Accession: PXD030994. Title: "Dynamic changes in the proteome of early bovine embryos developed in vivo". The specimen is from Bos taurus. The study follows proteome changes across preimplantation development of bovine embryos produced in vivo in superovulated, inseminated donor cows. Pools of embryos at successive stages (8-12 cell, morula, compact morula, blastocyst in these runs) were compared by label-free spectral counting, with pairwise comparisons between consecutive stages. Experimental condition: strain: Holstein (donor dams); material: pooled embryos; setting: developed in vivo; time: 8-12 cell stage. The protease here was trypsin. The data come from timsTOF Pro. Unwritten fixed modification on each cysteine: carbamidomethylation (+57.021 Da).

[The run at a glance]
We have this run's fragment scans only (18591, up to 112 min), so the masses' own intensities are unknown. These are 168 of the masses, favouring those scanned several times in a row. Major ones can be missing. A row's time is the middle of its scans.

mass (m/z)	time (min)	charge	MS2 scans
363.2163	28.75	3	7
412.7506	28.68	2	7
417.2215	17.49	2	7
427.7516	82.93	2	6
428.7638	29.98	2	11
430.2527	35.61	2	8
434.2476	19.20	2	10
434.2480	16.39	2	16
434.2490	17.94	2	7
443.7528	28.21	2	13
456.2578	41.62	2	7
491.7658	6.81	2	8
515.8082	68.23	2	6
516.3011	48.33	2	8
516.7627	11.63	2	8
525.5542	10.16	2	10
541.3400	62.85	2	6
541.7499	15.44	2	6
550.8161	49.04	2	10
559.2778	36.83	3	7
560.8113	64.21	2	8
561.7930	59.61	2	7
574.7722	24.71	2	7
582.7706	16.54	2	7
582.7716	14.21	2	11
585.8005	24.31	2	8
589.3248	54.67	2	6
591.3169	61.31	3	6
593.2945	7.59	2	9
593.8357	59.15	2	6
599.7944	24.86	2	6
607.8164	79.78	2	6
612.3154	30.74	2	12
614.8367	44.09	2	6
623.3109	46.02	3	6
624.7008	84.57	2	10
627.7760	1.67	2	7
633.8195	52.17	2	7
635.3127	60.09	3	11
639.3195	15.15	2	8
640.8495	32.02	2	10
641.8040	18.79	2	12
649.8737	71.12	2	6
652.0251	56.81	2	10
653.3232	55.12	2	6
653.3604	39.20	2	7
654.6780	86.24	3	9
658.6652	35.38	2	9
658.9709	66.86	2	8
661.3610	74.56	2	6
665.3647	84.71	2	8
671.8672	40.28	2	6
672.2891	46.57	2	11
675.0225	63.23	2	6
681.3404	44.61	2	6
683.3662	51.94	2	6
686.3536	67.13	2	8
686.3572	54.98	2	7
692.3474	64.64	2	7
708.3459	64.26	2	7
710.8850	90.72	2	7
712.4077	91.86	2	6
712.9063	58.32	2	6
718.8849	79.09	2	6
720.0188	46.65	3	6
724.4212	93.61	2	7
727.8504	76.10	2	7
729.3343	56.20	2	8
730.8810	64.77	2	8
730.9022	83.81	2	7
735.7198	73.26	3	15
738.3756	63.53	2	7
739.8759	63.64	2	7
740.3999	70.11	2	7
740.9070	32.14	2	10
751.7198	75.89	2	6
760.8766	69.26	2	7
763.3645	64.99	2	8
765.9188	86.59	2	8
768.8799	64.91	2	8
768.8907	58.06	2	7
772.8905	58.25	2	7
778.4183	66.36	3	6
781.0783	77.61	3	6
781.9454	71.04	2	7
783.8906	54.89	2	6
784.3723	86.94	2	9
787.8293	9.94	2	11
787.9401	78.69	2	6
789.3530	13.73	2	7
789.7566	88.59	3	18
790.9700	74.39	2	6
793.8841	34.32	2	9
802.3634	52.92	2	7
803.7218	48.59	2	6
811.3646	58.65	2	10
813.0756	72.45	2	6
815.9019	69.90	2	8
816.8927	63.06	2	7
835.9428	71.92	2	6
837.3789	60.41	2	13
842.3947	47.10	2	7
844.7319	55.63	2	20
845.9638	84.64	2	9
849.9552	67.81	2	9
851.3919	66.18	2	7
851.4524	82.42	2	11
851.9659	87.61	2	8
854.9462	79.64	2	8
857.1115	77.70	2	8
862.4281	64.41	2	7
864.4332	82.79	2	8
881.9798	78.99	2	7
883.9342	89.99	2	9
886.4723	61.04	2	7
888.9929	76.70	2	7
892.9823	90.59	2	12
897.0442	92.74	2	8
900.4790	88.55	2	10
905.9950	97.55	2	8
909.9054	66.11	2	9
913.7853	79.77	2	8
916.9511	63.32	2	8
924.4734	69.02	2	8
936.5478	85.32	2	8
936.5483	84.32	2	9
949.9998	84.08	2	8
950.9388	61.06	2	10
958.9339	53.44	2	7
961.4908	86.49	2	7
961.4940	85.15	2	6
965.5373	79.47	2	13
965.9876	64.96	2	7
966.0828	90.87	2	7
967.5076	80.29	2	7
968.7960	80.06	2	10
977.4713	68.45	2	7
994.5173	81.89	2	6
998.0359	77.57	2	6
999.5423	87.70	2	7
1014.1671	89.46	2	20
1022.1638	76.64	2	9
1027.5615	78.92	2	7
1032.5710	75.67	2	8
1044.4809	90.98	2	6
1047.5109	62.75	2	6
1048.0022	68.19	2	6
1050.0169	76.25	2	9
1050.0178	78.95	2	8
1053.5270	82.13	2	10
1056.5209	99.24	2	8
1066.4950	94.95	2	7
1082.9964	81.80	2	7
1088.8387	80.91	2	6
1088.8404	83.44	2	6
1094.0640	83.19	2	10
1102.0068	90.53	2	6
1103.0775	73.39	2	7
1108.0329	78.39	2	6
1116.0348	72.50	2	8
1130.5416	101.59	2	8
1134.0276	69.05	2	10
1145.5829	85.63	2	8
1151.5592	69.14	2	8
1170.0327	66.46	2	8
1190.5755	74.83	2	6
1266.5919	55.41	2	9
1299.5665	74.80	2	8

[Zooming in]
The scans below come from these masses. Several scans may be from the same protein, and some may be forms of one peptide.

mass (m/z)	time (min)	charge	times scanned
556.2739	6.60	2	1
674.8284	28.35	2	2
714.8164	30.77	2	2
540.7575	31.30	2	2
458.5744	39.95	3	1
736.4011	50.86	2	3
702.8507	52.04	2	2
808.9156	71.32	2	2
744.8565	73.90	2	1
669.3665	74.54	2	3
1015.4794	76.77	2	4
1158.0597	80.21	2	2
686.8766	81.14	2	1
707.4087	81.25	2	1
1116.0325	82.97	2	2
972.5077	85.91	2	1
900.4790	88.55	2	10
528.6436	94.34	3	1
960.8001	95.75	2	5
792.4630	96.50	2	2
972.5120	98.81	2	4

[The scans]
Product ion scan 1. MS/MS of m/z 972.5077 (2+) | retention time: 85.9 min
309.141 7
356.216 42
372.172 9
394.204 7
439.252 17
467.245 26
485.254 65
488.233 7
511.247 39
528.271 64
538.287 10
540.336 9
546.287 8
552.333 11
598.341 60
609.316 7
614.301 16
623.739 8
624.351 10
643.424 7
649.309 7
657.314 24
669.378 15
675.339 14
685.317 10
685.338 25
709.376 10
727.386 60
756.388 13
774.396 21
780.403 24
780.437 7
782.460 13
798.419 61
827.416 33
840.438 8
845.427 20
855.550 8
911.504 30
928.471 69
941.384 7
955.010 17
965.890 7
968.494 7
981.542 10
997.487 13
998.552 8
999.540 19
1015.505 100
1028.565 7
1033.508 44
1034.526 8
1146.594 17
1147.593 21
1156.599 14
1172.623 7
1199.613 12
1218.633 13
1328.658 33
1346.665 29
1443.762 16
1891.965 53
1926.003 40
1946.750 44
Assignments:
- 546.29: y6
- 675.34: y7 +E
- 774.40: y8 +V
- 845.43: y9 +A
- 1033.51: y11 +ST
- 1146.59: y12 +L
- 609.32: y13(2+) +A
- 1346.67: y14 +E
- 356.22: b3 +ELL
- 485.25: b4 +E
- 598.34: b5 +L
- 727.39: b6 +E
- 798.42: b7 +A
- 911.50: b8 +L
- 998.55: b9 +S
- 528.27: y6-18
- 657.31: y7-18
- 756.39: y8-18
- 827.42: y9-18
- 928.47: y10-18
- 1015.51: y11-18
- 1199.61: y13-18
- 1328.66: y14-18
- 467.25: b4-18
- 709.38: b6-18
- 780.40: b7-18
- 372.17: ELE internal
- 1147.59: y12 13C
Likeliest peptide: ELLELEALSTAVESTGT[-18.0106]AK
Chance of being right: 0.30
Other candidates: ELLELEALSTAVEST[-18.0106]GTAK [0.30]; ELLELEALSTAVES[-18.0106]TGTAK [0.10]

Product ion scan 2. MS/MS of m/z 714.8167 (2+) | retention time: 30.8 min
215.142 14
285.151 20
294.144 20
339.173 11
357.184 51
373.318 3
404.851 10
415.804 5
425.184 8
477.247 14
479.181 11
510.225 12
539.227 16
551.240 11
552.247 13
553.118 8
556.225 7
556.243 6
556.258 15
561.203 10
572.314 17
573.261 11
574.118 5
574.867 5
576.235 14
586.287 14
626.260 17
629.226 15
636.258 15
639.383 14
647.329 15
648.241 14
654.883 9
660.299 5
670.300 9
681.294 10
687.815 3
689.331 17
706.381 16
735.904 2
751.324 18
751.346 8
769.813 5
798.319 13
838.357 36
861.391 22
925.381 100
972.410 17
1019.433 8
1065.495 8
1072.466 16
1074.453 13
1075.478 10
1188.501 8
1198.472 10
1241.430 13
Assignments:
- 551.24: y4
- 751.32: y6 +AE
- 838.36: y7 +S
- 925.38: y8 +S
- 1072.47: y9 +F
- 357.18: b3 +ELN
- 861.39: y8-64
- 573.26: b5-18
- 660.30: b6-18
- 215.14: a2
Likeliest peptide: ELNFSSAEQM[+15.9949]EK
Chance of being right: 0.90
Other candidates: none

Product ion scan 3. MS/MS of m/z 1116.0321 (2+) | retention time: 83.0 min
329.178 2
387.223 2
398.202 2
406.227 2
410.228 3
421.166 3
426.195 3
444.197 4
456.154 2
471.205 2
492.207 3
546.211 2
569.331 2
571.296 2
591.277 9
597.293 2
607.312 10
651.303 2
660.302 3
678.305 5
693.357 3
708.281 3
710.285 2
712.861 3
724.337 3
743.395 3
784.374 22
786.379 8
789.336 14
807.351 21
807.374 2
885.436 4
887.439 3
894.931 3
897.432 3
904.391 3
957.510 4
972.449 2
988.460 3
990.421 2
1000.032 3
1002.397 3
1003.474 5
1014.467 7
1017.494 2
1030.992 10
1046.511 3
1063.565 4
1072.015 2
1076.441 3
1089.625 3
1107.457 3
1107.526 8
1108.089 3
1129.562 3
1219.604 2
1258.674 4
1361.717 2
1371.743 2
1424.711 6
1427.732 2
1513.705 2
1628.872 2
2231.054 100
Assignments:
- 784.37: y6
- 885.44: y7 +T
- 1014.47: y8 +E
- 1424.71: y12
- 712.86: y12(2+)
- 1030.99: y18(2+)
- 591.28: b6
- 678.31: b7 +S
- 807.35: b8 +E
- 904.39: b9 +P
- 1003.47: b10 +V
- 1072.02: y19-17(2+)
- 426.20: b5-18
- 660.30: b7-18
- 789.34: b8-18
- 1107.53: prec-17(2+)
- 2231.05: prec
Likeliest peptide: AVSGEFSEPVTLETPAFM[+15.9949]FR
Chance of being right: 0.90
Other candidates: none

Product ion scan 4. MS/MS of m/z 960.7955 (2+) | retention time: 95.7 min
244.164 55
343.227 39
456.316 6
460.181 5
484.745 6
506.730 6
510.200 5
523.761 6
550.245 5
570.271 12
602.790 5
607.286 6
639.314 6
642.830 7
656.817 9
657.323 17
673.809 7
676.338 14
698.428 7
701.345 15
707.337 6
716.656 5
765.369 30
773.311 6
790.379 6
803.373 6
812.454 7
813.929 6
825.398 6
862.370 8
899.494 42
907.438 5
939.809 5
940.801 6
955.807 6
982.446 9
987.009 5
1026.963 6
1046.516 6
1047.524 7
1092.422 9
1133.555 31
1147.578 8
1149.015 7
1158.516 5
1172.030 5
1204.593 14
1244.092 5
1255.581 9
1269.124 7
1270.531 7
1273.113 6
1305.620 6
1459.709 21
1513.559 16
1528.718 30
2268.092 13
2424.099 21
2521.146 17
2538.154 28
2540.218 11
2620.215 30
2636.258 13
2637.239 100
Assignments: none made
Likeliest peptide: none found

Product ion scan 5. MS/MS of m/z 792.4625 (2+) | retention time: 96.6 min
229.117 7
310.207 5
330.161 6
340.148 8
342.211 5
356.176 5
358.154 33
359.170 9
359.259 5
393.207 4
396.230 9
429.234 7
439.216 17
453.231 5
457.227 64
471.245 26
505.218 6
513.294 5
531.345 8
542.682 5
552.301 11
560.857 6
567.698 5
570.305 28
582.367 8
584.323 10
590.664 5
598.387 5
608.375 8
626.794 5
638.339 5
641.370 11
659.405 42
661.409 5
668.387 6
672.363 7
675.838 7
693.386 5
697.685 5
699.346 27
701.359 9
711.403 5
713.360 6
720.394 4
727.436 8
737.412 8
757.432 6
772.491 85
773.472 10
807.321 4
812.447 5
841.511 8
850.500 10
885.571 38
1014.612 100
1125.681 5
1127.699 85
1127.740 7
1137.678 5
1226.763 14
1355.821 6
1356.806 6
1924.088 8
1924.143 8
Assignments:
- 359.26: y3 +VIK
- 531.35: y5 +AT
- 659.41: y6 +Q
- 772.49: y7 +I
- 885.57: y8 +I
- 1014.61: y9 +E
- 1127.70: y10 +I
- 1226.76: y11 +V
- 1355.82: y12 +E
- 229.12: b2 +EV
- 358.15: b3 +E
- 457.23: b4 +V
- 570.31: b5 +I
- 699.35: b6 +E
- 812.45: b7 +I
- 340.15: b3-18
- 439.22: b4-18
- 552.30: b5-18
- 330.16: a3
- 429.23: a4
- 471.25: EVIE internal
Likeliest peptide: EVEVIEIIQATVIK
Chance of being right: 0.99
Other candidates: none

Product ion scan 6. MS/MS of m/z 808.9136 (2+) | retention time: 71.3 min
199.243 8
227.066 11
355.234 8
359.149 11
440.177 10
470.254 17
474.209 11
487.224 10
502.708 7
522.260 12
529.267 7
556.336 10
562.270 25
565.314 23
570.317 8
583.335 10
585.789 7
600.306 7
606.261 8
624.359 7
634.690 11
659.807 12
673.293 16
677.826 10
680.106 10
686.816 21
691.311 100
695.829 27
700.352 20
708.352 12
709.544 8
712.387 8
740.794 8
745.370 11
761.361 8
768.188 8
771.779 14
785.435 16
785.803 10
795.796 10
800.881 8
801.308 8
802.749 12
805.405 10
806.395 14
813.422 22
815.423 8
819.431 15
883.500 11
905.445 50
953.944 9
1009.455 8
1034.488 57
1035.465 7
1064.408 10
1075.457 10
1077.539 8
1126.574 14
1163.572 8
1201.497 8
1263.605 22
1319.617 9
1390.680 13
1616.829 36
Assignments:
- 562.27: y4
- 691.31: y5 +E
- 905.45: y7 +TI
- 1034.49: y8 +E
- 1390.68: y11 +QDI
- 695.83: y11(2+)
- 355.23: b3 +IIQ
- 470.25: b4 +D
- 583.34: b5 +I
- 712.39: b6 +E
- 813.42: b7 +T
- 673.29: y5-18
- 686.82: y11-18(2+)
- 785.44: a7
- 1616.83: prec
Likeliest peptide: IIQDIETIESNWR
Chance of being right: 0.99
Other candidates: none

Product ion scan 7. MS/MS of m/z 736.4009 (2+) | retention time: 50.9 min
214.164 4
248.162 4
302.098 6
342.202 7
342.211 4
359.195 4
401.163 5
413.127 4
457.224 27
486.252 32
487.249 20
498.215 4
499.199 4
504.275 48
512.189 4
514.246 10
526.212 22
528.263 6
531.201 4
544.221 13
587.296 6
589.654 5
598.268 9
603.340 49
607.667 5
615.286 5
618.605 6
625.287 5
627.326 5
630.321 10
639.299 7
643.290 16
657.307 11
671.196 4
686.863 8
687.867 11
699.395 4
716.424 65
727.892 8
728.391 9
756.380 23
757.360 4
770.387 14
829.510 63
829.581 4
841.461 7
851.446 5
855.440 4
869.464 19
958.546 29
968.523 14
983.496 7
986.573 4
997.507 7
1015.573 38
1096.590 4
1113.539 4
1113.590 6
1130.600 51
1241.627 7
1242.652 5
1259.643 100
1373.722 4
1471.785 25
Assignments:
- 248.16: y2 +TK
- 504.28: y4 +QQ
- 603.34: y5 +V
- 716.42: y6 +L
- 829.51: y7 +L
- 958.55: y8 +E
- 1015.57: y9 +G
- 1130.60: y10 +D
- 1259.64: y11 +E
- 630.32: y11(2+)
- 686.86: y12(2+) +L
- 342.20: b3 +VLE
- 457.22: b4 +D
- 514.25: b5 +G
- 643.29: b6 +E
- 756.38: b7 +L
- 869.46: b8 +L
- 968.52: b9 +V
- 1096.59: b10 +Q
- 359.20: y3-17
- 487.25: y4-17
- 699.40: y6-17
- 1113.59: y10-17
- 1241.63: y11-18
- 625.29: b6-18
- 851.45: b8-18
- 486.25: a5
- 841.46: a8
- 727.89: prec-17(2+)
- 1471.79: prec
- 302.10: EDG internal
- 728.39: prec-17(2+) 13C
Likeliest peptide: VLEDGELLVQQTK
Chance of being right: 0.99
Other candidates: none

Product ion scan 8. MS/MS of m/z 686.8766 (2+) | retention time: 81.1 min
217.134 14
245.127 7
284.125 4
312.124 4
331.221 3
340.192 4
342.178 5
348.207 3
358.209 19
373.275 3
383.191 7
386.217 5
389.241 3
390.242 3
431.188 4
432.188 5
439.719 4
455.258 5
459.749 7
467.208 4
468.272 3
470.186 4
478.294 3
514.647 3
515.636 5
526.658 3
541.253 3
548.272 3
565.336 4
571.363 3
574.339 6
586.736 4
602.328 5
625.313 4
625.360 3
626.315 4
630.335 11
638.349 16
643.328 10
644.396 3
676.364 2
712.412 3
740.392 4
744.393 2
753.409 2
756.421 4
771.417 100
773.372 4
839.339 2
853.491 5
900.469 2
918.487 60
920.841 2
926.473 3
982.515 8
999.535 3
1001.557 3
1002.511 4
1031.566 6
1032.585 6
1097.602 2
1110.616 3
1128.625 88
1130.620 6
Assignments:
- 389.24: y3 +LEK
- 771.42: y7
- 386.22: y7(2+)
- 918.49: y8 +F
- 459.75: y8(2+)
- 1031.57: y9 +L
- 1128.63: y10 +P
- 638.35: y11(2+) +F
- 245.13: b2 +PF
- 342.18: b3 +P
- 455.26: b4 +L
- 602.33: b5 +F
- 756.42: b7 +PG
- 1097.60: b10 +EVL
- 753.41: y7-18
- 900.47: y8-18
- 1110.62: y10-18
- 217.13: a2
- 574.34: a5
- 358.21: FPL internal
- 383.19: PGEV internal
- 431.19: FPGE internal
- 625.31: PGEVLE internal
Likeliest peptide: PFPLFPGEVLEK
Chance of being right: 0.99
Other candidates: none

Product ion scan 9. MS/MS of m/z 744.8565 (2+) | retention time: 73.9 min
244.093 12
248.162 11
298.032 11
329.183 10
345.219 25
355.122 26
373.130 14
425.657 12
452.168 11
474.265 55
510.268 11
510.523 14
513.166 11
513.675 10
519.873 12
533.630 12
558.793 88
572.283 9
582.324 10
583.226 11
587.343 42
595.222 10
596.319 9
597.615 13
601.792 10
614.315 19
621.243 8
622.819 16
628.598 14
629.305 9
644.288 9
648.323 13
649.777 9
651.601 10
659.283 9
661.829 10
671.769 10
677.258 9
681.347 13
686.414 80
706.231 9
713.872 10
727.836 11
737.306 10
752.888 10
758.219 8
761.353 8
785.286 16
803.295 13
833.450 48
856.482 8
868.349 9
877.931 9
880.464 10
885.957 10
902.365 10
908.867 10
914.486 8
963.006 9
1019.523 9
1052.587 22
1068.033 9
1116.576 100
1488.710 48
Assignments:
- 345.22: y3 +GIR
- 474.27: y4 +E
- 587.34: y5 +I
- 686.41: y6 +V
- 833.45: y7 +M[+15.9949]
- 1019.52: y8 +W
- 510.27: y8(2+)
- 1116.58: y9 +P
- 558.79: y9(2+)
- 622.82: y10(2+) +Q
- 373.13: b3 +EDQ
- 803.30: b6 +PWM[+15.9949]
- 902.37: b7 +V
- 614.32: y10-17(2+)
- 355.12: b3-18
- 452.17: b4-18
- 785.29: b6-18
- 1488.71: prec
Likeliest peptide: EDQPWM[+15.9949]VIEGIR
Chance of being right: 0.99
Other candidates: none

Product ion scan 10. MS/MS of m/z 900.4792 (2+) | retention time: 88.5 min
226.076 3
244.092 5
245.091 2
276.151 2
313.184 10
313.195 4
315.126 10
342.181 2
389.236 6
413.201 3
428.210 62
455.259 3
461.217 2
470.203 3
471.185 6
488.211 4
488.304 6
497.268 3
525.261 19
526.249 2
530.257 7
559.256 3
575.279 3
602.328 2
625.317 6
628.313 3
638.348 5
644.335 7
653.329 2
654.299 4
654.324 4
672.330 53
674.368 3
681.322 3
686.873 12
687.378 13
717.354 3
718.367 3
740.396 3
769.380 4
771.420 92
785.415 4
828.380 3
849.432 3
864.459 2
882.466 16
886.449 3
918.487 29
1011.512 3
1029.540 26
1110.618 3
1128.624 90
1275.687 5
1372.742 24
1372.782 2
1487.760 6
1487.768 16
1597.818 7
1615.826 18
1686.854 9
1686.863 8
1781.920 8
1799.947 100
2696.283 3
Compared with scan 8, the neutral mass is about 427.21 Da heavier. Shared peaks include that scan's y3, y7, y8, y10 and y11(2+). Moved by the same mass: that scan's b2 to 672.33 (b6 here), b3 to 769.38 (b7 here), b4 to 882.47 (b8 here), b5 to 1029.54 (b9 here).
Assignments:
- 276.15: y2 +EK
- 389.24: y3 +L
- 488.30: y4 +V
- 674.37: y6 +GE
- 771.42: y7 +P
- 918.49: y8 +F
- 1128.62: y10 +PL
- 1275.69: y11 +F
- 638.35: y11(2+)
- 1372.74: y12 +P
- 686.87: y12(2+)
- 1487.77: y13 +D
- 1615.83: y14 +Q
- 1686.86: y15 +A
- 313.18: b3 +LAQ
- 428.21: b4 +D
- 525.26: b5 +P
- 672.33: b6 +F
- 769.38: b7 +P
- 882.47: b8 +L
- 1029.54: b9 +F
- 1110.62: y10-18
- 1597.82: y14-18
- 654.32: b6-18
- 864.46: b8-18
- 497.27: a5
- 644.34: a6
- 1799.95: prec
- 244.09: QD internal
- 315.13: AQD internal
- 342.18: PFP internal
- 455.26: PFPL internal
- 488.21: QDPF internal
- 602.33: PFPLF internal
- 625.32: PGEVLE internal
- 687.38: y12(2+) 13C
Likeliest peptide: LAQDPFPLFPGEVLEK
Chance of being right: 0.99
Other candidates: none

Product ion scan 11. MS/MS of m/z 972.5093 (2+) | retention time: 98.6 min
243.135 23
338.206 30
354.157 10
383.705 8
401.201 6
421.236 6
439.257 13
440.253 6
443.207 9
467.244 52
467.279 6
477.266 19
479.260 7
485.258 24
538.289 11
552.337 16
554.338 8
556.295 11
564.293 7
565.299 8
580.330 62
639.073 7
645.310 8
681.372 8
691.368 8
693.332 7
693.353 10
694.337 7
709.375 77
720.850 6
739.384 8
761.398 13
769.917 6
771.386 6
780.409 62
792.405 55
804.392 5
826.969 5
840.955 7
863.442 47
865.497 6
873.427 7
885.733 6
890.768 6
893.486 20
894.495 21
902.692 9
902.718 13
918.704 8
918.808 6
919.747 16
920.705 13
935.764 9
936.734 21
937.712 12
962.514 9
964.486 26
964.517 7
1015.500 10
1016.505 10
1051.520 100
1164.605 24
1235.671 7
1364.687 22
Assignments:
- 477.27: y5
- 564.29: y6 +S
- 693.33: y7 +E
- 792.41: y8 +V
- 863.44: y9 +A
- 964.49: y10 +T
- 1051.52: y11 +S
- 1164.61: y12 +L
- 243.14: b2 +EL
- 485.26: b4 +LE
- 709.38: b6 +LE[-18.0106]
- 780.41: b7 +A
- 893.49: b8 +L
- 338.21: b3-18
- 467.24: b4-18
- 580.33: b5-18
- 691.37: b6-18
- 962.51: b9-18
- 865.50: a8
- 401.20: TAVE internal
- 894.50: b8 13C
Likeliest peptide: ELLELE[-18.0106]ALSTAVESTGTAK
Chance of being right: 0.40
Other candidates: ELLE[-18.0106]LEALSTAVESTGTAK [0.30]

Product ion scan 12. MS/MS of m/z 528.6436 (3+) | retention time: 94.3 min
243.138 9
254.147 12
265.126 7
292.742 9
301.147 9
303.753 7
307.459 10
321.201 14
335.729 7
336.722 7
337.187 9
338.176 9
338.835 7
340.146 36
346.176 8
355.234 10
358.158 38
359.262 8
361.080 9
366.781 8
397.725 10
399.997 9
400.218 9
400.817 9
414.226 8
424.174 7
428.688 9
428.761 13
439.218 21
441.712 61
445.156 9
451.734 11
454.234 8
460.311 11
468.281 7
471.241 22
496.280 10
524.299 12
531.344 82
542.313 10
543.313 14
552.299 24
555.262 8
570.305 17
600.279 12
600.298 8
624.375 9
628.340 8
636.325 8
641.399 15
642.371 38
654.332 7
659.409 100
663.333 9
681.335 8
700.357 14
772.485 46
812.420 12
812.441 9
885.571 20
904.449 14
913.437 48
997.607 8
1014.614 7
Same neutral mass as scan 5, at another charge, but 2 min earlier. Recurring here: that scan's b5, b7, y3, y5, y6, y7, y8 and y9.
Assignments:
- 359.26: y3 +VIK
- 460.31: y4 +T
- 531.34: y5 +A
- 659.41: y6 +Q
- 772.49: y7 +I
- 885.57: y8 +I
- 1014.61: y9 +E
- 358.16: b3 +EVE
- 570.31: b5 +VI
- 812.44: b7 +EI
- 641.40: y6-18
- 642.37: y6-17
- 321.20: y6-18(2+)
- 340.15: b3-18
- 439.22: b4-18
- 552.30: b5-18
- 681.34: b6-18
- 542.31: a5
- 301.15: QAT internal
- 355.23: IIQ internal
- 400.22: QATV internal
- 471.24: EVIE internal
Likeliest peptide: EVEVIEIIQATVIK
Chance of being right: 0.99
Other candidates: none

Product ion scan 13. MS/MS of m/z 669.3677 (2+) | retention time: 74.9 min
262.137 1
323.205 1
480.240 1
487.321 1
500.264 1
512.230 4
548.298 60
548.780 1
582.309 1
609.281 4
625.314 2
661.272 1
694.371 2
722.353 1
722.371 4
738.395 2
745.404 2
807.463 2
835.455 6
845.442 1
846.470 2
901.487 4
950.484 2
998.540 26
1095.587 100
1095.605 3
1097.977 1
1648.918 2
Assignments:
- 487.32: y4
- 745.40: y6 +EE
- 901.49: y8 +GV
- 998.54: y9 +P
- 1095.61: y10 +P
- 548.30: y10(2+)
- 722.37: b7
- 694.37: a7
- 480.24: PPGVE internal
- 512.23: PGVEE internal
- 609.28: PPGVEE internal
- 625.31: PGVEEL internal
Likeliest peptide: ELPPGVEELLNK
Chance of being right: 0.99
Other candidates: none

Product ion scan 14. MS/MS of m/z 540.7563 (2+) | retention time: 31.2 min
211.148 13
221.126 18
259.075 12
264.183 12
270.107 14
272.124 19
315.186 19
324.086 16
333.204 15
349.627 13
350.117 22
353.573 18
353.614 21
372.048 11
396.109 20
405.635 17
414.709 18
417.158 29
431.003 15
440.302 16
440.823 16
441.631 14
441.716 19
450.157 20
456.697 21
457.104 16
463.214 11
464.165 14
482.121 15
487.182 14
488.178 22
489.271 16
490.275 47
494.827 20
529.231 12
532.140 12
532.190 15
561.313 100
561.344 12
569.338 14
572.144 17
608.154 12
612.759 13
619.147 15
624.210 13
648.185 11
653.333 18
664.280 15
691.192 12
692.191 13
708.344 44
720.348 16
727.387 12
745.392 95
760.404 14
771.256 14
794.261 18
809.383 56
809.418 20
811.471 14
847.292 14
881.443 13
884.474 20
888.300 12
Assignments:
- 490.28: y4
- 561.31: y5 +A
- 708.34: y6 +M[+15.9949]
- 809.38: y7 +T
- 272.12: b3 +DGV
- 745.39: y7-64
Likeliest peptide: DGVTM[+15.9949]APAFR
Chance of being right: 0.90
Other candidates: none

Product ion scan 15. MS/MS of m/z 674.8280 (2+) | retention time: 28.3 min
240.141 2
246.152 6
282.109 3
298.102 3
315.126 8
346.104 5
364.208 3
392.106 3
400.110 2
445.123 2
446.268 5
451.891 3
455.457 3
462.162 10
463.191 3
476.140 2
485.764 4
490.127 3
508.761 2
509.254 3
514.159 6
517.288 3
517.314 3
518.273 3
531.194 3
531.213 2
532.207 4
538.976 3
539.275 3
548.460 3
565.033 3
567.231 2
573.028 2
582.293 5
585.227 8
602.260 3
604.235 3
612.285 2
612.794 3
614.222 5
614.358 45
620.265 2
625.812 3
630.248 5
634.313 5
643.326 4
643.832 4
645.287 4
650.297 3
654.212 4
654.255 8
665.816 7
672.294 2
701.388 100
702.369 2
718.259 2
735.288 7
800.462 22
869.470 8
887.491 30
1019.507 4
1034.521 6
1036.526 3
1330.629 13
Assignments:
- 246.15: y2 +AR
- 446.27: y4 +SL
- 517.31: y5 +A
- 614.36: y6 +P
- 701.39: y7 +S
- 800.46: y8 +V
- 887.49: y9 +S
- 1034.52: y10 +M[+15.9949]
- 582.29: y11(2+) +E
- 315.13: b3 +ANE
- 462.16: b4 +M[+15.9949]
- 735.29: b7 +SVS
- 869.47: y9-18
- 508.76: y10-18(2+)
- 509.25: y10-17(2+)
- 298.10: b3-17
- 531.19: b5-18
- 630.25: b6-18
- 718.26: b7-17
- 665.82: prec-18(2+)
Likeliest peptide: ANEM[+15.9949]SVSPASLAR
Chance of being right: 0.99
Other candidates: none

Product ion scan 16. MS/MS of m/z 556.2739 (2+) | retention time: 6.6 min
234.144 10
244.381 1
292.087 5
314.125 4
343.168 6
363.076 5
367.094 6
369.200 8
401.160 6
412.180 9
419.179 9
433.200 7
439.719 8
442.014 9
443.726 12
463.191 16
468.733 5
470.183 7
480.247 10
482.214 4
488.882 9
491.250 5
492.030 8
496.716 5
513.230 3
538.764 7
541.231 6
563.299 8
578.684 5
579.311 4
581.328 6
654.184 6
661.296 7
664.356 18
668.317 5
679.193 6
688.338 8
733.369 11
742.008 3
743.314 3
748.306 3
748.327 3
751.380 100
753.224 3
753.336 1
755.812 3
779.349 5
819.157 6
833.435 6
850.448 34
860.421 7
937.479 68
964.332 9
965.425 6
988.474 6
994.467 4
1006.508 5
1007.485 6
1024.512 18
Assignments:
- 234.14: y2 +SK
- 563.30: y5 +ETV
- 751.38: y7 +ST
- 850.45: y8 +V
- 937.48: y9 +S
- 1024.51: y10 +S
- 733.37: y7-18
- 1006.51: y10-18
- 1007.49: y10-17
Likeliest peptide: SSSVSTETVSK
Chance of being right: 0.99
Other candidates: none

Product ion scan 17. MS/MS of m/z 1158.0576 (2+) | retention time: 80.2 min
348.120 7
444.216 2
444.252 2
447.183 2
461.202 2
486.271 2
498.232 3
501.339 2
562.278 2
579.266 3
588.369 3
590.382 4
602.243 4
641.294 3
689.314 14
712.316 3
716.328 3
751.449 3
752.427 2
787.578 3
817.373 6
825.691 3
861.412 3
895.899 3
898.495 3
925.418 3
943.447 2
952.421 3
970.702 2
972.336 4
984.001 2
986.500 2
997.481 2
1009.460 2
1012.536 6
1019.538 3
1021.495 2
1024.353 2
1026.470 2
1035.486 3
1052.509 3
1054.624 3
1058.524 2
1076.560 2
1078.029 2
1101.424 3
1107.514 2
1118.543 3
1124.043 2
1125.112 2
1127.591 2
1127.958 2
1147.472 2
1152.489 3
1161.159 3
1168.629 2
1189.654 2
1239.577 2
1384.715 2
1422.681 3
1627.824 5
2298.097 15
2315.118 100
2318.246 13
Assignments:
- 588.37: y5
- 898.50: y7 +FY
- 1012.54: y8 +N
- 1168.63: y10 +GV
- 1384.72: y12 +TD
- 348.12: b3 +AEM[+15.9949]
- 447.18: b4 +V
- 689.31: b6 +IE
- 817.37: b7 +Q
- 1147.47: b10 +NTD
- 1239.58: b12-64
- 2315.12: prec
Likeliest peptide: AEM[+15.9949]VIEQNTDGVNFYNILTK
Chance of being right: 0.99
Other candidates: none

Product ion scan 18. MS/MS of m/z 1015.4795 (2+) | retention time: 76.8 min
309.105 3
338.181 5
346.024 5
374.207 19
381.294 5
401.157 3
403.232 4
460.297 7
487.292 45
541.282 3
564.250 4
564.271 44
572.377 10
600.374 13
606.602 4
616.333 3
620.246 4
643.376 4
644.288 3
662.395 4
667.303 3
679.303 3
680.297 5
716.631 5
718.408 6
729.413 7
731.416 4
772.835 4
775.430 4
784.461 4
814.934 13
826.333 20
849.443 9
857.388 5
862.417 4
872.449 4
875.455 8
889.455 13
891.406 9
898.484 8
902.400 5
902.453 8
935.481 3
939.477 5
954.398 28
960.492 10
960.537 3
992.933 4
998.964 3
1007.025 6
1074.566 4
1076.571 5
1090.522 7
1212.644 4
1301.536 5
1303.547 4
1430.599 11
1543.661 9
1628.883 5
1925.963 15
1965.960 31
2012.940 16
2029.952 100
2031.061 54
Assignments:
- 338.18: y2 +YR
- 564.27: y4 +PE
- 679.30: y5 +D
- 1301.54: y10
- 1430.60: y11 +E
- 1543.66: y12 +I
- 902.40: y14(2+) +M[+15.9949]L
- 374.21: b3 +LLM[+15.9949]
- 487.29: b4 +L
- 600.37: b5 +I
- 729.41: b6 +E
- 572.38: a5
- 2029.95: prec
Likeliest peptide: LLM[+15.9949]LIEM[+31.9898]SLQMDPEYR
Chance of being right: 0.55
Other candidates: LLM[+15.9949]LIEMSLQM[+31.9898]DPEYR [0.30]

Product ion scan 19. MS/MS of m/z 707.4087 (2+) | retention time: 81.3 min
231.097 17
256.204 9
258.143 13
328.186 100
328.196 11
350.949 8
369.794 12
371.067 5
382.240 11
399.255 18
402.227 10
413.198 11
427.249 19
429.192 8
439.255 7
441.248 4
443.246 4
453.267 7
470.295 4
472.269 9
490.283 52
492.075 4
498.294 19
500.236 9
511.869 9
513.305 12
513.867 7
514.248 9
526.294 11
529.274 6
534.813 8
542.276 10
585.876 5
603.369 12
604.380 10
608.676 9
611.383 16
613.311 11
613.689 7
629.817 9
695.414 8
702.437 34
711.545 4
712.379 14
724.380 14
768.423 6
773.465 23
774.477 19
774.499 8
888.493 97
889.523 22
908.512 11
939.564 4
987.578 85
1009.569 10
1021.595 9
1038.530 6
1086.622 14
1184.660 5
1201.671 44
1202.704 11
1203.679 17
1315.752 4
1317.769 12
Assignments:
- 490.28: y4
- 603.37: y5 +I
- 702.44: y6 +V
- 773.47: y7 +A
- 888.49: y8 +D
- 987.58: y9 +V
- 1086.62: y10 +V
- 1201.67: y11 +D
- 328.19: b3 +VLD
- 427.25: b4 +V
- 712.38: b7 +VDA
- 258.14: y2-18
- 472.27: y4-18
- 534.81: y10-18(2+)
- 1184.66: y11-17
- 399.26: a4
- 231.10: TE internal
- 429.19: DVVD internal
Likeliest peptide: VLDVVDAVILTEK
Chance of being right: 0.99
Other candidates: none

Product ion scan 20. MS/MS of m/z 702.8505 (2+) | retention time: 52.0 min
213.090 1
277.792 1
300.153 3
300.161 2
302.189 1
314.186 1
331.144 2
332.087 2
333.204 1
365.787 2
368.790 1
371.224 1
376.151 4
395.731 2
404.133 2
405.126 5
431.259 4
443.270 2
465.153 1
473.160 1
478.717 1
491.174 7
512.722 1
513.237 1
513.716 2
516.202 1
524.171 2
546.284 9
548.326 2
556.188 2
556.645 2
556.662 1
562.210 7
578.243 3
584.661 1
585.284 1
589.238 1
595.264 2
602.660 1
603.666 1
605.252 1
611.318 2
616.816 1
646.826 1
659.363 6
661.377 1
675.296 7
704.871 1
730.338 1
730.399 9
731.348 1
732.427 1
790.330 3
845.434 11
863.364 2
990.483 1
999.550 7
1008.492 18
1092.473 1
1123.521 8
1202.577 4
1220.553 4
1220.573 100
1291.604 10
Assignments:
- 431.26: y4
- 546.28: y5 +D
- 659.36: y6 +L
- 730.40: y7 +A
- 845.43: y8 +D
- 1008.49: y9 +Y
- 1123.52: y10 +D
- 1220.57: y11 +P
- 1291.60: y12 +A
- 675.30: b6
- 990.48: y9-18
- 1202.58: y11-18
- 300.15: DAL internal
- 376.15: PDY internal
- 491.17: PDYD internal
- 562.21: PDYDA internal
Likeliest peptide: LAPDYDALDVANK
Chance of being right: 0.99
Other candidates: none

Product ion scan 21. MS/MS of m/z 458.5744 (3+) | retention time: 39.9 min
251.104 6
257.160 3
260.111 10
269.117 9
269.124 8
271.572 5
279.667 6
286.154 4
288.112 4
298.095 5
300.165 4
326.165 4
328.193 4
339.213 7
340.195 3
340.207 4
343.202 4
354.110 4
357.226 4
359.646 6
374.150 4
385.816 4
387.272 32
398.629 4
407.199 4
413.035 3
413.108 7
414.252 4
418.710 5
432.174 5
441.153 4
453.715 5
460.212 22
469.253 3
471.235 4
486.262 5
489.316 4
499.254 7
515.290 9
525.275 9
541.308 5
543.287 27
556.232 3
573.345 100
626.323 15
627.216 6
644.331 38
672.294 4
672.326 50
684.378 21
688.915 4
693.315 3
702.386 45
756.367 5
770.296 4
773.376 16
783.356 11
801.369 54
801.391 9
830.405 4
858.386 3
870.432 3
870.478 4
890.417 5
Assignments:
- 387.27: y3 +LVR
- 573.35: y4 +W
- 702.39: y5 +E
- 286.15: b2 +ER
- 486.26: b4 +VT
- 543.29: b5 +G
- 672.33: b6 +E
- 801.37: b7 +E
- 257.16: y2-17
- 684.38: y5-18
- 870.43: y7-18
- 269.12: b2-17
- 525.28: b5-18
- 783.36: b7-18
- 357.23: a3
- 515.29: a5
- 644.33: a6
- 773.38: a7
Likeliest peptide: ERVTGEEWLVR
Chance of being right: 0.99
Other candidates: none

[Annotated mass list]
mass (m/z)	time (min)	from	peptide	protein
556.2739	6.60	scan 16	SSSVSTETVSK	RMND1
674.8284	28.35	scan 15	ANEM[+15.9949]SVSPASLAR	CARS2
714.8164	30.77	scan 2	ELNFSSAEQM[+15.9949]EK	PDE6D
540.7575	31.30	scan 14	DGVTM[+15.9949]APAFR	FSD1
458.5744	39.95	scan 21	ERVTGEEWLVR	MVP
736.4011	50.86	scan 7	VLEDGELLVQQTK	NSF
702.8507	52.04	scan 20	LAPDYDALDVANK	RPL23A
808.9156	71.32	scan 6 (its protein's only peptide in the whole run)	IIQDIETIESNWR	FBXW11 (rests on one peptide)
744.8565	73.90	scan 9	EDQPWM[+15.9949]VIEGIR	FSD1
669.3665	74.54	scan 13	ELPPGVEELLNK	MVP
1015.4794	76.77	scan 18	LLM[+15.9949]LIEM[+31.9898]SLQMDPEYR (site uncertain)	NSF
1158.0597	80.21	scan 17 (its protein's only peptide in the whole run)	AEM[+15.9949]VIEQNTDGVNFYNILTK	SCPEP1 (rests on one peptide)
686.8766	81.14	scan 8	PFPLFPGEVLEK	MVP
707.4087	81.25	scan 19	VLDVVDAVILTEK	MVP
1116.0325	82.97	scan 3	AVSGEFSEPVTLETPAFM[+15.9949]FR	FSD1
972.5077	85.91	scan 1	ELLELEALSTAVESTGT[-18.0106]AK (only a guess)	MVP, if the peptide is right
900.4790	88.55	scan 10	LAQDPFPLFPGEVLEK	MVP
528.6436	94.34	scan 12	EVEVIEIIQATVIK	MVP
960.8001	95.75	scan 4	unlabelled	-
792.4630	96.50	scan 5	EVEVIEIIQATVIK	MVP
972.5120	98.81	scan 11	ELLELE[-18.0106]ALSTAVESTGTAK (only a guess)	MVP, if the peptide is right

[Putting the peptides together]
- Scans 3, 9 and 14: 3 peptides of Fibronectin type III and SPRY domain-containing protein 1 (FSD1, Q05B84). These scans cover residues 122-131, 215-226 and 252-271 of its 496 residues.
- Scans 5, 8, 10, 12, 13, 19 and 21: 6 peptides of Major vault protein (MVP, Q3SYU9). These scans cover residues 92-107, 156-169, 189-199, 212-224 and 418-429 of its 890 residues. Scans 1 and 11 may belong here too.
- Scans 7 and 18: 2 peptides of Vesicle-fusing ATPase (NSF, A0A3Q1MR04). These scans cover residues 517-529 and 710-725 of its 752 residues.